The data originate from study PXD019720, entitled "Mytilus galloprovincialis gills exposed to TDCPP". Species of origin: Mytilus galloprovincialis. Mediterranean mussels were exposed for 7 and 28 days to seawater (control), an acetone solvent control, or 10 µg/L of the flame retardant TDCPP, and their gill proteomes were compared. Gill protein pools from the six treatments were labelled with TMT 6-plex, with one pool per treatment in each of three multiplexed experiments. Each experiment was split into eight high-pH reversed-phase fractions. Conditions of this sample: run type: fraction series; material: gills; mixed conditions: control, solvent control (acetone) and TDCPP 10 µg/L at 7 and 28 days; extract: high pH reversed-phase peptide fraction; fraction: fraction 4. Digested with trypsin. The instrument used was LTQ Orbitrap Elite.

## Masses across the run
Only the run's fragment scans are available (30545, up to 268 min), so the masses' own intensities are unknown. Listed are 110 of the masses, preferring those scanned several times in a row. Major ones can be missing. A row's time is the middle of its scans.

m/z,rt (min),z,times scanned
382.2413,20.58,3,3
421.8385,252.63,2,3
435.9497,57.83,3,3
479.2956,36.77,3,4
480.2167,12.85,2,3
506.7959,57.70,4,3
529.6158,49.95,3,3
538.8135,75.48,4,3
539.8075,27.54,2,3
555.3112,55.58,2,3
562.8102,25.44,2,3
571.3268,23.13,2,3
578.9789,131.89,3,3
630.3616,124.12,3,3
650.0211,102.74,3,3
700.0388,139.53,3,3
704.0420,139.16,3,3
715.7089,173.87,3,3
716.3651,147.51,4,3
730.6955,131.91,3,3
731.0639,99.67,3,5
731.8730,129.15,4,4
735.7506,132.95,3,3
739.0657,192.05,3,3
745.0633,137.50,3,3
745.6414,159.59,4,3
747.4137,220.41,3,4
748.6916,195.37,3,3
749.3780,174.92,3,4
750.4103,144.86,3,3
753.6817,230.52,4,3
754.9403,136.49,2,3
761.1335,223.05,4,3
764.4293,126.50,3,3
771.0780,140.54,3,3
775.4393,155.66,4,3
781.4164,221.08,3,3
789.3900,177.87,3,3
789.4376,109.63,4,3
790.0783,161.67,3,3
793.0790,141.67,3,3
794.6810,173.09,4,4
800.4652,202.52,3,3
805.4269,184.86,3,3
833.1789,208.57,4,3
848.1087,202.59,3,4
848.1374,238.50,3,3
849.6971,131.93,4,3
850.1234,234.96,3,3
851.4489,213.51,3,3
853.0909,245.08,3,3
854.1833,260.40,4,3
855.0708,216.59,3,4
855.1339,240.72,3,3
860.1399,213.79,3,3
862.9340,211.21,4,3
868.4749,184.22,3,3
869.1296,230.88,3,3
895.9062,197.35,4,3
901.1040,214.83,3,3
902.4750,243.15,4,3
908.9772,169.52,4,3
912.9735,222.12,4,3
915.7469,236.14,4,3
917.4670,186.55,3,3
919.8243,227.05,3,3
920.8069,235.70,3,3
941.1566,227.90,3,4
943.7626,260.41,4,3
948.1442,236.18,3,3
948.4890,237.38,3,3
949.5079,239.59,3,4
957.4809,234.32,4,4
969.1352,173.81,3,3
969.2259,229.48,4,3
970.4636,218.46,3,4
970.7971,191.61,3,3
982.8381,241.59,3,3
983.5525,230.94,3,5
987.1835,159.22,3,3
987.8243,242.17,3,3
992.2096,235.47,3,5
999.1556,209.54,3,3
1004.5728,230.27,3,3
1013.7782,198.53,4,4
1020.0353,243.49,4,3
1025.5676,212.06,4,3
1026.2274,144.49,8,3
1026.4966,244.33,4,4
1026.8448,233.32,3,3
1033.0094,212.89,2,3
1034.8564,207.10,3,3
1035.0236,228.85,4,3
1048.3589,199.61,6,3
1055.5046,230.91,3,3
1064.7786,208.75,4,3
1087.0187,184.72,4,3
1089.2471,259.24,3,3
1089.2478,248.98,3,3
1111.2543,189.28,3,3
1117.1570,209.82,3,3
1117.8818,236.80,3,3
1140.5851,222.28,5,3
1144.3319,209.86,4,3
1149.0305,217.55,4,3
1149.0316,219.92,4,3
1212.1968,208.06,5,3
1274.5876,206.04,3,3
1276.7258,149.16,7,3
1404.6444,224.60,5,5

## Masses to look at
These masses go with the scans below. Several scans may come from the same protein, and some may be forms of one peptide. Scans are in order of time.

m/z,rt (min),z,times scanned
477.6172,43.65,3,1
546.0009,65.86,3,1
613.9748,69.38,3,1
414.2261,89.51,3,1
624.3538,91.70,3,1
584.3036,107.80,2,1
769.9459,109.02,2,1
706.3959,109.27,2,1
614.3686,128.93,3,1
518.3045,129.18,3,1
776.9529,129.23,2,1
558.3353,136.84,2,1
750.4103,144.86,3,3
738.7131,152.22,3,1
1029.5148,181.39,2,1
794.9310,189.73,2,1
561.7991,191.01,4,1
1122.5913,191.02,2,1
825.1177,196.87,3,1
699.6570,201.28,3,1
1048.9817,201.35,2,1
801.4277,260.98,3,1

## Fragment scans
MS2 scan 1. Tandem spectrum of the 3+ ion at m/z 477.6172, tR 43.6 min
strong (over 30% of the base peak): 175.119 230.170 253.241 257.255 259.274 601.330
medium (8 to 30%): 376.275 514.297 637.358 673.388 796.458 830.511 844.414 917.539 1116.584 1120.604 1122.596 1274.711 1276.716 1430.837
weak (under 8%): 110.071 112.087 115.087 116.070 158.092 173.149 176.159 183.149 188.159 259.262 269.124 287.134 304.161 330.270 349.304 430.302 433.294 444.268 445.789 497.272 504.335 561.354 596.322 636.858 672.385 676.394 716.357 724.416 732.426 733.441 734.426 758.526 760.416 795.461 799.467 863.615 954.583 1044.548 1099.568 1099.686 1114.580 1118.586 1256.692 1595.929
Hits:
1. (tmt)-K(tmt)QDSPIER, confident
Peak assignments:
- Imm-R-NH3, 112.087
- y1-NH3, 158.092
- y1, 175.119
- tag ion, 230.170
- y2-NH3, 287.134
- y2, 304.161
- y4-NH3, 497.272
- y4, 514.297
- y5, 601.330
- y6, 716.357
- b3, 830.511
- y7, 844.414
- b4, 917.539
- p, 1430.837

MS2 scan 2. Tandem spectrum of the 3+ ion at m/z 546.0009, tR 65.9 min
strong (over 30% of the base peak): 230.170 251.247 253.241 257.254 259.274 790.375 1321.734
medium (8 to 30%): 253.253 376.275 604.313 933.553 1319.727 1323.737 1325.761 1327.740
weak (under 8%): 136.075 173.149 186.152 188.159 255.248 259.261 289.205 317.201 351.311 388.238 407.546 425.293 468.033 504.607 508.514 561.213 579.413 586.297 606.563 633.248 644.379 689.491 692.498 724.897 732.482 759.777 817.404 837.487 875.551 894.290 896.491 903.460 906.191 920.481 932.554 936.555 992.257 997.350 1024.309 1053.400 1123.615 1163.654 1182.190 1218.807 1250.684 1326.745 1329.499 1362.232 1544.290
Hits:
1. (tmt)-SATDADIK(tmt)K(tmt), fairly confident
Peak assignments:
- tag ion, 230.170
- a1, 289.205
- b1, 317.201
- y1, 376.275
- b2, 388.238
- b4-H2O, 586.297
- b4, 604.313
- b6, 790.375
- b7, 903.460

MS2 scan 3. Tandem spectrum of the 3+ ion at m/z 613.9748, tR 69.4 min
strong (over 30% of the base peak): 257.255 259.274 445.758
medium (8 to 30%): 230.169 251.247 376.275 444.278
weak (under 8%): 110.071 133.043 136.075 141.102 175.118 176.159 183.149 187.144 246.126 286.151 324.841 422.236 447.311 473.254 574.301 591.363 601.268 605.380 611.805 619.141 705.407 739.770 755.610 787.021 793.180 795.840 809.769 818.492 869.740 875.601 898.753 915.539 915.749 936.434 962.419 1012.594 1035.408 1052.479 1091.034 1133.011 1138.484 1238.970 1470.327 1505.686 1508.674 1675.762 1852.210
Hits:
1. (tmt)-GADTC(cam)NNIC(cam)ASAK(tmt), fairly confident
Peak assignments:
- Imm-C(cam), 133.043
- tag ion, 230.169
- y1, 376.275
- y2, 447.311
- b3, 473.254
- b4, 574.301
- y4, 605.380
- b7, 962.419

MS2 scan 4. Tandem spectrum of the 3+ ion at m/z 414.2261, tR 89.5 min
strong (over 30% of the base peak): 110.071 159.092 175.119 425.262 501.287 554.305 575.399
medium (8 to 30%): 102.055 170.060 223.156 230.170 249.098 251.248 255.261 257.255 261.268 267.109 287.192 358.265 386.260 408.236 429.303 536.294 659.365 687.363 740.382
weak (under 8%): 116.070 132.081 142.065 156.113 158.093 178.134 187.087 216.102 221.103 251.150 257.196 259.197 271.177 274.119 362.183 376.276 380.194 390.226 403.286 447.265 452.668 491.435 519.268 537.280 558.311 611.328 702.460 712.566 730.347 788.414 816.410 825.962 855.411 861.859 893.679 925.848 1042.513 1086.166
Hits:
1. (tmt)-GVDWEHIR, confident
Peak assignments:
- Imm-E, 102.055
- Imm-H, 110.071
- y1-NH3, 158.093
- Imm-W, 159.092
- y1, 175.119
- int(HI-CO), 223.156
- tag ion, 230.170
- int(EH-H2O), 249.098
- int(HI), 251.150
- a1, 259.197
- int(EH), 267.109
- y2-NH3, 271.177
- b1, 287.192
- a2, 358.265
- y5-NH3^2, 362.183
- int(EHI), 380.194
- b2, 386.260
- y3-NH3, 408.236
- y3, 425.262
- b3, 501.287
- y4-H2O, 536.294
- y4-NH3, 537.280
- y4, 554.305
- b4, 687.363
- y5, 740.382
- a5, 788.414
- b5, 816.410
- y6, 855.411

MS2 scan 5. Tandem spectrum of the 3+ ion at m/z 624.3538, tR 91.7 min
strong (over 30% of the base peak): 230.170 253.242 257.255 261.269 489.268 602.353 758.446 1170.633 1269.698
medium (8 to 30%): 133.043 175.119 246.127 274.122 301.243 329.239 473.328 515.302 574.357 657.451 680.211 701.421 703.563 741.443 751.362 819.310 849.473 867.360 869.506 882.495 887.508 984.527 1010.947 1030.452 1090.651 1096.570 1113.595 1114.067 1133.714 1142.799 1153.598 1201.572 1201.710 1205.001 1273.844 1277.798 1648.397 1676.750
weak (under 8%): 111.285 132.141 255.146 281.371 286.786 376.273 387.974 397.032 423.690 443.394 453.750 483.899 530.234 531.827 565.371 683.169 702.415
Hits:
1. (tmt)-VC(cam)LVGPEEPK(tmt)ER, confident
Peak assignments:
- Imm-C(cam), 133.043
- y1, 175.119
- tag ion, 230.170
- a1, 301.243
- b1, 329.239
- b2, 489.268
- a3, 574.357
- b3, 602.353
- b4, 701.421
- y4-NH3, 741.443
- b5, 758.446
- y5-H2O, 869.506
- y5, 887.508
- b7, 984.527
- y7-NH3, 1096.570
- b8, 1113.595
- y8-NH3, 1153.598
- y8, 1170.633
- y9, 1269.698

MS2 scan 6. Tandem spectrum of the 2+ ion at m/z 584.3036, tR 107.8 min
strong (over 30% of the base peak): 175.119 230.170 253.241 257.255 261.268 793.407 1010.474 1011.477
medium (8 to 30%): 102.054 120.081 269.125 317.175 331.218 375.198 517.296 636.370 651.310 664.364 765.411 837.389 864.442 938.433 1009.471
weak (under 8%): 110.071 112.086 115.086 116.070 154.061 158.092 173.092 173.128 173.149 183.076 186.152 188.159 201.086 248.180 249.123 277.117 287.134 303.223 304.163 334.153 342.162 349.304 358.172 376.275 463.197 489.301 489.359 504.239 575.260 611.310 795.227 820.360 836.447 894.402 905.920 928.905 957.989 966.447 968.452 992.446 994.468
Hits:
1. (tmt)-TWFEAER, confident
Peak assignments:
- Imm-E, 102.054
- Imm-R-NH3, 112.086
- Imm-F, 120.081
- y1-NH3, 158.092
- y1, 175.119
- tag ion, 230.170
- y2-NH3, 287.134
- a1, 303.223
- y2, 304.163
- b1, 331.218
- y3-NH3, 358.172
- y3, 375.198
- int(WFE), 463.197
- a2, 489.301
- y4, 504.239
- b2, 517.296
- a3, 636.370
- y5, 651.310
- b3, 664.364
- a4, 765.411
- b4, 793.407
- y6-NH3, 820.360
- a5, 836.447
- y6, 837.389
- b5, 864.442

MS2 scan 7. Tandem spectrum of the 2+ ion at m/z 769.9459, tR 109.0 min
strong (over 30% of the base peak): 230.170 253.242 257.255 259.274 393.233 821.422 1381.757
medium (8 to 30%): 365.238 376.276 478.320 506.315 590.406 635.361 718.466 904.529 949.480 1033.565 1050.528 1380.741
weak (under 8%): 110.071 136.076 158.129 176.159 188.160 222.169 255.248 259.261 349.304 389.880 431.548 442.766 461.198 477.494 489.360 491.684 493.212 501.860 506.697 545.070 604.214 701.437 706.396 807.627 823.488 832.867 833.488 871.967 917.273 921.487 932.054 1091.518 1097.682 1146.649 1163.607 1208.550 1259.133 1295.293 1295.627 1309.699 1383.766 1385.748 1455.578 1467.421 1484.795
Hits:
1. (tmt)-YIEADQTLK(tmt), confident
Peak assignments:
- Imm-Y, 136.076
- tag ion, 230.170
- a1, 365.238
- y1, 376.276
- b1, 393.233
- a2, 478.320
- y2, 489.360
- b2, 506.315
- y3, 590.406
- b3, 635.361
- y4-NH3, 701.437
- b4, 706.396
- y4, 718.466
- b5, 821.422
- y5, 833.488
- y6, 904.529
- a6, 921.487
- b6, 949.480
- y7, 1033.565
- b7, 1050.528
- y8, 1146.649
- b8, 1163.607

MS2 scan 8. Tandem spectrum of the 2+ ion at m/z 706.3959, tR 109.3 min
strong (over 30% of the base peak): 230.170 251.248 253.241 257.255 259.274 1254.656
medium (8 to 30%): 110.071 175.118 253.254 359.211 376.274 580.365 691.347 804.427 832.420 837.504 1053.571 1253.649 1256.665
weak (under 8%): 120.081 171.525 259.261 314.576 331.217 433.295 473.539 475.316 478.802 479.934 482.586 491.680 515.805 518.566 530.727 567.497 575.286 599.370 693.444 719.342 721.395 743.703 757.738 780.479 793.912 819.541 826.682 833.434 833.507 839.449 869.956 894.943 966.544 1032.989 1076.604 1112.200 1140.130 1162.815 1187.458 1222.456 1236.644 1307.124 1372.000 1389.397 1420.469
Hits:
1. (tmt)-ESEGSLFGK(tmt), fairly confident
Peak assignments:
- Imm-F, 120.081
- tag ion, 230.170
- a1, 331.217
- b1, 359.211
- y1, 376.274
- y2, 433.295
- b3, 575.286
- y3, 580.365
- a5, 691.347
- y4, 693.444
- b5, 719.342
- y5, 780.479
- a6, 804.427
- b6, 832.420
- y6, 837.504
- y7, 966.544
- y8, 1053.571

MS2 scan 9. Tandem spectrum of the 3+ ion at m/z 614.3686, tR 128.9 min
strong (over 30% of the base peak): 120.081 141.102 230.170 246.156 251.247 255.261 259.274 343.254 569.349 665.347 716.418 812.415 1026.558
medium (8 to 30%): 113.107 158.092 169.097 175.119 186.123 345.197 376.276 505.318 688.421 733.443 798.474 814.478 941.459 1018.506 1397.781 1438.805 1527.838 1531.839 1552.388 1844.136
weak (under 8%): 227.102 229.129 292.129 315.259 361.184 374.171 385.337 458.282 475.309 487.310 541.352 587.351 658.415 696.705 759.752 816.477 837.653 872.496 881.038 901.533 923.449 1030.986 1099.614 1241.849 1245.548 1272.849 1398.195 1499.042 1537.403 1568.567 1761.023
Hits:
1. (tmt)-DIK(tmt)PDNLLLDAR, confident
Peak assignments:
- y1-NH3, 158.092
- y1, 175.119
- y2-NH3, 229.129
- tag ion, 230.170
- y2, 246.156
- b1, 345.197
- y3, 361.184
- b2, 458.282
- y5, 587.351
- b10^2, 798.474
- y7, 814.478
- y9, 1026.558

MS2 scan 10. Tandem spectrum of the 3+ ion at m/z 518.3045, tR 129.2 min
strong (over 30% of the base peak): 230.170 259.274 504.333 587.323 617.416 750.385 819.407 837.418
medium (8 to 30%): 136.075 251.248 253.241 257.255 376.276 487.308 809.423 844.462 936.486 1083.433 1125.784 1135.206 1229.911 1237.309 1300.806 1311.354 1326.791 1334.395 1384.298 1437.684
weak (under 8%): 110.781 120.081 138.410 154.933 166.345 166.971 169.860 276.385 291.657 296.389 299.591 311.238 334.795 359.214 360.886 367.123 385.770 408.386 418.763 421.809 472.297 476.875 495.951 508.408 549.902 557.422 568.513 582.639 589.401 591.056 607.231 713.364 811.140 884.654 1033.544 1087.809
Hits:
1. (tmt)-ELDYSVIQK(tmt), confident
Peak assignments:
- Imm-Y, 136.075
- tag ion, 230.170
- b1, 359.214
- y1, 376.276
- b2, 472.297
- y2-NH3, 487.308
- y2, 504.333
- b3, 587.323
- y3, 617.416
- b4, 750.385
- a5, 809.423
- b5-H2O, 819.407
- b5, 837.418
- b6, 936.486

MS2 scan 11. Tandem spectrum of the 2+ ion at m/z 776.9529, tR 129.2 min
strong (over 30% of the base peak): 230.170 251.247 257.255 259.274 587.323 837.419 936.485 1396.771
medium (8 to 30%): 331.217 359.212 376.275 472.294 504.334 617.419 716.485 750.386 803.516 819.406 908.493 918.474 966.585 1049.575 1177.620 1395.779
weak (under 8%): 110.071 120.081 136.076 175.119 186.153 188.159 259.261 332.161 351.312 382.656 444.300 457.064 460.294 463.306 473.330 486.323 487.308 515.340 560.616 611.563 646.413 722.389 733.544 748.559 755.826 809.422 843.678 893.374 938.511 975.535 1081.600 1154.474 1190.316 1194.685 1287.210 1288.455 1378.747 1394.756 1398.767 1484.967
The same neutral mass as scan 10, at another charge and at about the same time. Shared peaks include scan 10's b2, b3, b4, b5, b6, y1, y2 and y3.
Hits:
1. (tmt)-ELDYSVIQK(tmt), confident
Peak assignments:
- Imm-Y, 136.076
- tag ion, 230.170
- a1, 331.217
- b1, 359.212
- y1, 376.275
- a2, 444.300
- b2, 472.294
- y2-H2O, 486.323
- y2-NH3, 487.308
- y2, 504.334
- b3, 587.323
- y3, 617.419
- y4, 716.485
- a4, 722.389
- b4, 750.386
- y5, 803.516
- a5, 809.422
- b5-H2O, 819.406
- b5, 837.419
- a6, 908.493
- b6-H2O, 918.474
- b6, 936.485
- y6, 966.585
- b7, 1049.575
- y7, 1081.600
- b8, 1177.620
- y8, 1194.685

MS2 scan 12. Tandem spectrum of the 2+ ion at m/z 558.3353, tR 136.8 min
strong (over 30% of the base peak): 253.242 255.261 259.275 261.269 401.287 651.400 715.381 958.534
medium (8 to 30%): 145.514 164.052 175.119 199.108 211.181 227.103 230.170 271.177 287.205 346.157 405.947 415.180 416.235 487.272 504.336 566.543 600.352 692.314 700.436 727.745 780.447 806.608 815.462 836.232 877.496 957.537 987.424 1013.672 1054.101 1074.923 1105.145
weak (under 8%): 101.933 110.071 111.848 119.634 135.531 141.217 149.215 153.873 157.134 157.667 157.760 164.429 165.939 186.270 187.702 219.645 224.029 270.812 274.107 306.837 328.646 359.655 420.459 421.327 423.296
Hits:
1. (tmt)-ADALDILR, leaning
Peak assignments:
- y1, 175.119
- tag ion, 230.170
- y2-NH3, 271.177
- y3, 401.287
- int(DALD), 415.180
- b2, 416.235
- b3, 487.272
- b4, 600.352
- y6, 700.436
- b5, 715.381
- y7, 815.462

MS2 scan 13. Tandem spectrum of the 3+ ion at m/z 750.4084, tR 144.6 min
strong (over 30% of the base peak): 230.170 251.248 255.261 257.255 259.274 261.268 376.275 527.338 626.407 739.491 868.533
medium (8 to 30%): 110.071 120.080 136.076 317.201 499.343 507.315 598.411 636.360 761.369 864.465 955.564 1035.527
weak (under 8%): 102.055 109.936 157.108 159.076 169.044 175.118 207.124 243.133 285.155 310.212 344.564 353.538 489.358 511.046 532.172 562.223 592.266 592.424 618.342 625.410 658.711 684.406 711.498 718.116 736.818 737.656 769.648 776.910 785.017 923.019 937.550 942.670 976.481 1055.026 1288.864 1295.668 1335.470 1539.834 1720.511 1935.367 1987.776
Hits:
1. (tmt)-SPIVLESTGTGNIDEMK(tmt), confident
Peak assignments:
- Imm-E, 102.055
- tag ion, 230.170
- int(GNI), 285.155
- int(PIV), 310.212
- b1, 317.201
- y1, 376.275
- a3, 499.343
- y2, 507.315
- b3, 527.338
- a4, 598.411
- y3-H2O, 618.342
- b4, 626.407
- y3, 636.360
- a5, 711.498
- b5, 739.491
- y5, 864.465
- b6, 868.533
- b7-H2O, 937.550
- b7, 955.564
- y7, 1035.527

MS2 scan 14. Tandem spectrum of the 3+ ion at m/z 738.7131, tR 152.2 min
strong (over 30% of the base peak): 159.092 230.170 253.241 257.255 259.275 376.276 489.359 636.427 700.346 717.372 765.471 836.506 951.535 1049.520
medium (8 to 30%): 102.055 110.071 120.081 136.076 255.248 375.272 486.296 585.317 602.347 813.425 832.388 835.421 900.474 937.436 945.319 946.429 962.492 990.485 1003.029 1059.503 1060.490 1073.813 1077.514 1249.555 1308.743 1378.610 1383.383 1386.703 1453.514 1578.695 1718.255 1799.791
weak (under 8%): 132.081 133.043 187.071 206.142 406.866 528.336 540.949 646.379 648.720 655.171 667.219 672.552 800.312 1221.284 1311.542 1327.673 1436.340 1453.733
Hits:
1. (tmt)-RTDDIC(cam)SWDAEFLK(tmt), confident
Peak assignments:
- Imm-E, 102.055
- Imm-F, 120.081
- Imm-C(cam), 133.043
- Imm-W, 159.092
- int(DA), 187.071
- tag ion, 230.170
- y1, 376.276
- y2, 489.359
- b3-NH3, 585.317
- b3, 602.347
- y3, 636.427
- b4-NH3, 700.346
- b4, 717.372
- y4, 765.471
- b5-NH3, 813.425
- y5, 836.506
- y6, 951.535
- a6, 962.492
- b6, 990.485
- a7, 1049.520
- b7-H2O, 1059.503
- b7-NH3, 1060.490
- b7, 1077.514
- b11, 1578.695

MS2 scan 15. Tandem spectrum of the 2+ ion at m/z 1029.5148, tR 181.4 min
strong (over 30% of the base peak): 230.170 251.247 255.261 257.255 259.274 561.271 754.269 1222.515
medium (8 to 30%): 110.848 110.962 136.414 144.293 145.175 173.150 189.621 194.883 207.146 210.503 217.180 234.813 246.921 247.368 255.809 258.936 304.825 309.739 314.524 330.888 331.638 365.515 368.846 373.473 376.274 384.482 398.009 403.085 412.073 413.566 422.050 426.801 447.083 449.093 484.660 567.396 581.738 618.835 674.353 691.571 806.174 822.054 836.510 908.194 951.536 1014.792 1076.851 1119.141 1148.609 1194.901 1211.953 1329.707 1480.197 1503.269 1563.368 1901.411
Relative to scan 14, the neutral mass is about 156.10 Da lighter. Recurring here: scan 14's y1, y5 and y6. Moved by the same mass: scan 14's b4 to 561.271 (b3 here).
Hits:
1. (tmt)-TDDIC(cam)SWDAEFLK(tmt), fairly confident
Peak assignments:
- tag ion, 230.170
- y1, 376.274
- b3, 561.271
- b4, 674.353
- y5, 836.510
- y6, 951.536
- b8, 1222.515

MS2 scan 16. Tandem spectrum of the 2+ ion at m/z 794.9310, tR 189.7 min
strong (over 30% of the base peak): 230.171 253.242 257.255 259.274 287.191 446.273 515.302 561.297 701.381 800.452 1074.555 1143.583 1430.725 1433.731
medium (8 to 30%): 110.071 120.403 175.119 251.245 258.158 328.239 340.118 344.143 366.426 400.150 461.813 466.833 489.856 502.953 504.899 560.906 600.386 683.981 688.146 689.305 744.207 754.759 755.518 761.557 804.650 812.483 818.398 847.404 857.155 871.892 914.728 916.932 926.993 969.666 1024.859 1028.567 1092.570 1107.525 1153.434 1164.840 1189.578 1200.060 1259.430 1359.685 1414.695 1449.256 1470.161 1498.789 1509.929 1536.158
Hits:
1. (tmt)-GIDWVIDDIASR, confident
Peak assignments:
- y1, 175.119
- tag ion, 230.171
- b1, 287.191
- int(IDD), 344.143
- y4, 446.273
- b3, 515.302
- y5, 561.297
- b4, 701.381
- b5, 800.452
- b7, 1028.567
- y9, 1074.555
- b8, 1143.583
- y10, 1189.578

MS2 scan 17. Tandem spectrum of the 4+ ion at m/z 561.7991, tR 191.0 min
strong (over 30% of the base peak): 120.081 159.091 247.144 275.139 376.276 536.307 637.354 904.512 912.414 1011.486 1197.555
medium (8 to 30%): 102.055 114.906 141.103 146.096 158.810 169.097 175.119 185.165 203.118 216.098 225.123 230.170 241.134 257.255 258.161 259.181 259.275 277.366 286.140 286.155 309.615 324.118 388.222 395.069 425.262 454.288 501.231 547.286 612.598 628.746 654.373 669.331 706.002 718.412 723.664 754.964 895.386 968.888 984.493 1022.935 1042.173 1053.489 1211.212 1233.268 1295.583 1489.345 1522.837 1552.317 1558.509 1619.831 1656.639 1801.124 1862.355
Hits:
1. TNLGDIEQLLQDPAVTC(cam)K(tmt), fairly confident
Peak assignments:
- Imm-E, 102.055
- b2, 216.098
- tag ion, 230.170
- y1, 376.276
- b5, 501.231
- y2, 536.307
- y3, 637.354
- y4-H2O, 718.412
- y6, 904.512
- b9, 984.493

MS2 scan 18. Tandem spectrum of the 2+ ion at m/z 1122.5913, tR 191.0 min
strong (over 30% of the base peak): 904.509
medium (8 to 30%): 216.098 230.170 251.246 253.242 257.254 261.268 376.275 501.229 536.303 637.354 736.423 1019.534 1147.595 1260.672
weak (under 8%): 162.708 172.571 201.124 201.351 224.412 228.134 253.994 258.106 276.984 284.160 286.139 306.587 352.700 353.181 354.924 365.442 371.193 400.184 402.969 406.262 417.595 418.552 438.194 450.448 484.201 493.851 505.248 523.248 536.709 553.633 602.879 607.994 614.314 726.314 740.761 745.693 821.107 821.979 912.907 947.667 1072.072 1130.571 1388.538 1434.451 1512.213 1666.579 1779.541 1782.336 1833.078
Same neutral mass as scan 17, in a different charge state and at about the same time. The peaks in common include that scan's b2, b5, y1, y2, y3 and y6.
Hits:
1. TNLGDIEQLLQDPAVTC(cam)K(tmt), confident
Peak assignments:
- int(VT), 201.124
- b2, 216.098
- int(NL), 228.134
- tag ion, 230.170
- int(EQ), 258.106
- int(LGD), 286.139
- int(IEQ-H2O), 353.181
- int(IEQ), 371.193
- y1, 376.275
- int(NLGD), 400.184
- b5-NH3, 484.201
- b5, 501.229
- y2, 536.303
- b6, 614.314
- y3, 637.354
- y4, 736.423
- y6, 904.509
- y7, 1019.534
- y17^2, 1072.072
- y8-NH3, 1130.571
- y8, 1147.595
- y9, 1260.672

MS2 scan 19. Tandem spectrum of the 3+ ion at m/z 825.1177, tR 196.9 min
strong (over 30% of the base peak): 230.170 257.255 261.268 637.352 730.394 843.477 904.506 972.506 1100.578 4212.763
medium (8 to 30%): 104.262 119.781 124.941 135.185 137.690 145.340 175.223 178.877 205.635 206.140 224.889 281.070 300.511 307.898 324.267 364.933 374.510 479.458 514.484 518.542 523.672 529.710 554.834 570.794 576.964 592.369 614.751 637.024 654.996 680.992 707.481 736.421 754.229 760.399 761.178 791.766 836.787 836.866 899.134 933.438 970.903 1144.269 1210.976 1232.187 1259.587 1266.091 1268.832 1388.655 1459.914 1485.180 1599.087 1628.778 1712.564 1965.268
Relative to scan 18, the neutral mass is about 229.16 Da heavier. The peaks in common include that scan's y3, y4 and y6. Moved by the same mass: that scan's b5 to 730.394, b6 to 843.477.
Hits:
1. (tmt)-TNLGDIEQLLQDPAVTC(cam)K(tmt), fairly confident
Peak assignments:
- tag ion, 230.170
- y3, 637.352
- b5, 730.394
- y4, 736.421
- b6, 843.477
- y6, 904.506
- b7, 972.506
- b8, 1100.578

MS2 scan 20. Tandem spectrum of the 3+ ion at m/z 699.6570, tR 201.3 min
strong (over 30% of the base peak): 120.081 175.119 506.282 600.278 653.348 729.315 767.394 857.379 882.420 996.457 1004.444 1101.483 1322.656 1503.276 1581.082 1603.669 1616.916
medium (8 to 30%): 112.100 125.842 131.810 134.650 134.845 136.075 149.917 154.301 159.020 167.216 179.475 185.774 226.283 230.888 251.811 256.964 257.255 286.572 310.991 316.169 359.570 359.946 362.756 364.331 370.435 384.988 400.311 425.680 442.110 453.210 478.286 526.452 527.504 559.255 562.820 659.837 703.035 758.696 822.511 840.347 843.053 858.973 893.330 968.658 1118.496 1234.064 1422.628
Hits:
1. (tmt)-EFFGGDNPFQEFYDR, confident
Peak assignments:
- Imm-F, 120.081
- Imm-Y, 136.075
- y1, 175.119
- y3, 453.210
- a2, 478.286
- b2, 506.282
- y4, 600.278
- b3, 653.348
- y5, 729.315
- b5, 767.394
- y6-NH3, 840.347
- y6, 857.379
- b6, 882.420
- b7, 996.457
- y7, 1004.444

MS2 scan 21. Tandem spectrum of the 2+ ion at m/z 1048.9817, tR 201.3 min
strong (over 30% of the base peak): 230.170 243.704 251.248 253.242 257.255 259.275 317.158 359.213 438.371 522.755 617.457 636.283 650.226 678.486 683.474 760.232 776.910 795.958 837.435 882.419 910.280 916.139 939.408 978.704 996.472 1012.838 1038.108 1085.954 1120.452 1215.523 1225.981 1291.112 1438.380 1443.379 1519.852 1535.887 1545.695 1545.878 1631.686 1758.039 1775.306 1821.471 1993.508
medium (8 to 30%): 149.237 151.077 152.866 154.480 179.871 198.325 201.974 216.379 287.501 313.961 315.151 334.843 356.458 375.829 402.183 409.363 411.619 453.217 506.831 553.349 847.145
Same neutral mass as scan 20, in a different charge state and at about the same time. Shared peaks include that scan's b6, b7 and y3.
Hits:
1. (tmt)-EFFGGDNPFQEFYDR, fairly confident
Peak assignments:
- tag ion, 230.170
- b1, 359.213
- y3, 453.217
- b6, 882.419
- b7, 996.472
- y9, 1215.523

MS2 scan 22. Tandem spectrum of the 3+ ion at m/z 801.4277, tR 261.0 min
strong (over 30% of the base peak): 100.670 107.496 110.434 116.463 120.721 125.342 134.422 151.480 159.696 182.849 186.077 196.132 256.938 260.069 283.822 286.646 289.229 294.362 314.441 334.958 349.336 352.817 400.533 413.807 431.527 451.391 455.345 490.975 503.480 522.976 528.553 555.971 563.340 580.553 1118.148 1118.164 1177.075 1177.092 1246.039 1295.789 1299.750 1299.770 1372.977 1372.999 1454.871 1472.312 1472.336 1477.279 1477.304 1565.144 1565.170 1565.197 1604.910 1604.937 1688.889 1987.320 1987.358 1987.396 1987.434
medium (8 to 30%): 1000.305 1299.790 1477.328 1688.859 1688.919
Hits: none found

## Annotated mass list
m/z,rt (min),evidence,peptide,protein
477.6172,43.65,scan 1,(tmt)-K(tmt)QDSPIER,DnaJ homolog subfamily B member 13 (A0A8B6DBX9)
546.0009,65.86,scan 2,(tmt)-SATDADIK(tmt)K(tmt),DnaJ homolog subfamily B member 13 (A0A8B6DBX9)
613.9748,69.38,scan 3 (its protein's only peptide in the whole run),(tmt)-GADTC(cam)NNIC(cam)ASAK(tmt),Uncharacterized protein (A0A8B6FQ26) (rests on one peptide)
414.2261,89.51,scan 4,(tmt)-GVDWEHIR,non-specific serine/threonine protein kinase (A0A8B6FY99)
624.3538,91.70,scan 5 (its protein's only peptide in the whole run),(tmt)-VC(cam)LVGPEEPK(tmt)ER,a variant or close relative of FAD dependent oxidoreductase domain-containing protein (A0A8B6E619) (rests on one peptide)
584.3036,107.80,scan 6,(tmt)-TWFEAER,C-type lectin domain-containing protein (A0A8B6DQ42)
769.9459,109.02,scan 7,(tmt)-YIEADQTLK(tmt),Uncharacterized protein (A0A8B6D982)
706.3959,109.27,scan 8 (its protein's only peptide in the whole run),(tmt)-ESEGSLFGK(tmt),DUF4455 domain-containing protein (A0A8B6C920) (rests on one peptide)
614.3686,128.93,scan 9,(tmt)-DIK(tmt)PDNLLLDAR,non-specific serine/threonine protein kinase (A0A8B6FY99)
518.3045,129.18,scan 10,(tmt)-ELDYSVIQK(tmt),Eukaryotic translation initiation factor 3 subunit M (A0A8B6FAS4)
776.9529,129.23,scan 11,(tmt)-ELDYSVIQK(tmt),Eukaryotic translation initiation factor 3 subunit M (A0A8B6FAS4)
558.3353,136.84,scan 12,(tmt)-ADALDILR (uncertain),"Uncharacterized protein (A0A8B6D982), if the peptide is right"
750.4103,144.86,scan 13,(tmt)-SPIVLESTGTGNIDEMK(tmt),Coactosin-like protein (A0A8B6FSW2)
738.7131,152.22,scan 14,(tmt)-RTDDIC(cam)SWDAEFLK(tmt),S-phase kinase-associated protein 1 (A0A8B6F7R2)
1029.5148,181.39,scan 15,(tmt)-TDDIC(cam)SWDAEFLK(tmt),S-phase kinase-associated protein 1 (A0A8B6F7R2)
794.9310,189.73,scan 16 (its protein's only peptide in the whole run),(tmt)-GIDWVIDDIASR,ADP-ribosylation factor-like protein 2 (A0A8B6BFP5) (rests on one peptide)
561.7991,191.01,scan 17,TNLGDIEQLLQDPAVTC(cam)K(tmt),C-type lectin domain-containing protein (A0A8B6DQ42)
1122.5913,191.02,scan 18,TNLGDIEQLLQDPAVTC(cam)K(tmt),C-type lectin domain-containing protein (A0A8B6DQ42)
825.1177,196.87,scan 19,(tmt)-TNLGDIEQLLQDPAVTC(cam)K(tmt),C-type lectin domain-containing protein (A0A8B6DQ42)
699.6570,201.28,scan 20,(tmt)-EFFGGDNPFQEFYDR,DnaJ homolog subfamily B member 13 (A0A8B6DBX9)
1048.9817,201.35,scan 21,(tmt)-EFFGGDNPFQEFYDR,DnaJ homolog subfamily B member 13 (A0A8B6DBX9)
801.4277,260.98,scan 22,unlabelled,-

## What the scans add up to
- Scans 1, 2, 20 and 21: 3 peptides of DnaJ homolog subfamily B member 13 (MGAL_10B056970, A0A8B6DBX9). These scans cover residues 14-22, 103-117 and 136-143 of its 317 residues.
- Scans 4 and 9: 2 peptides of non-specific serine/threonine protein kinase (MGAL_10B066784, A0A8B6FY99). These scans cover residues 211-222 and 383-390 of its 467 residues.
- Scans 6, 17, 18 and 19: 2 peptides of C-type lectin domain-containing protein (MGAL_10B066371, A0A8B6DQ42). These scans cover residues 32-49 and 68-74 of its 184 residues.
- Scans 14 and 15: 2 peptides of S-phase kinase-associated protein 1 (MGAL_10B091000, A0A8B6F7R2). These scans cover residues 80-93 of its 162 residues.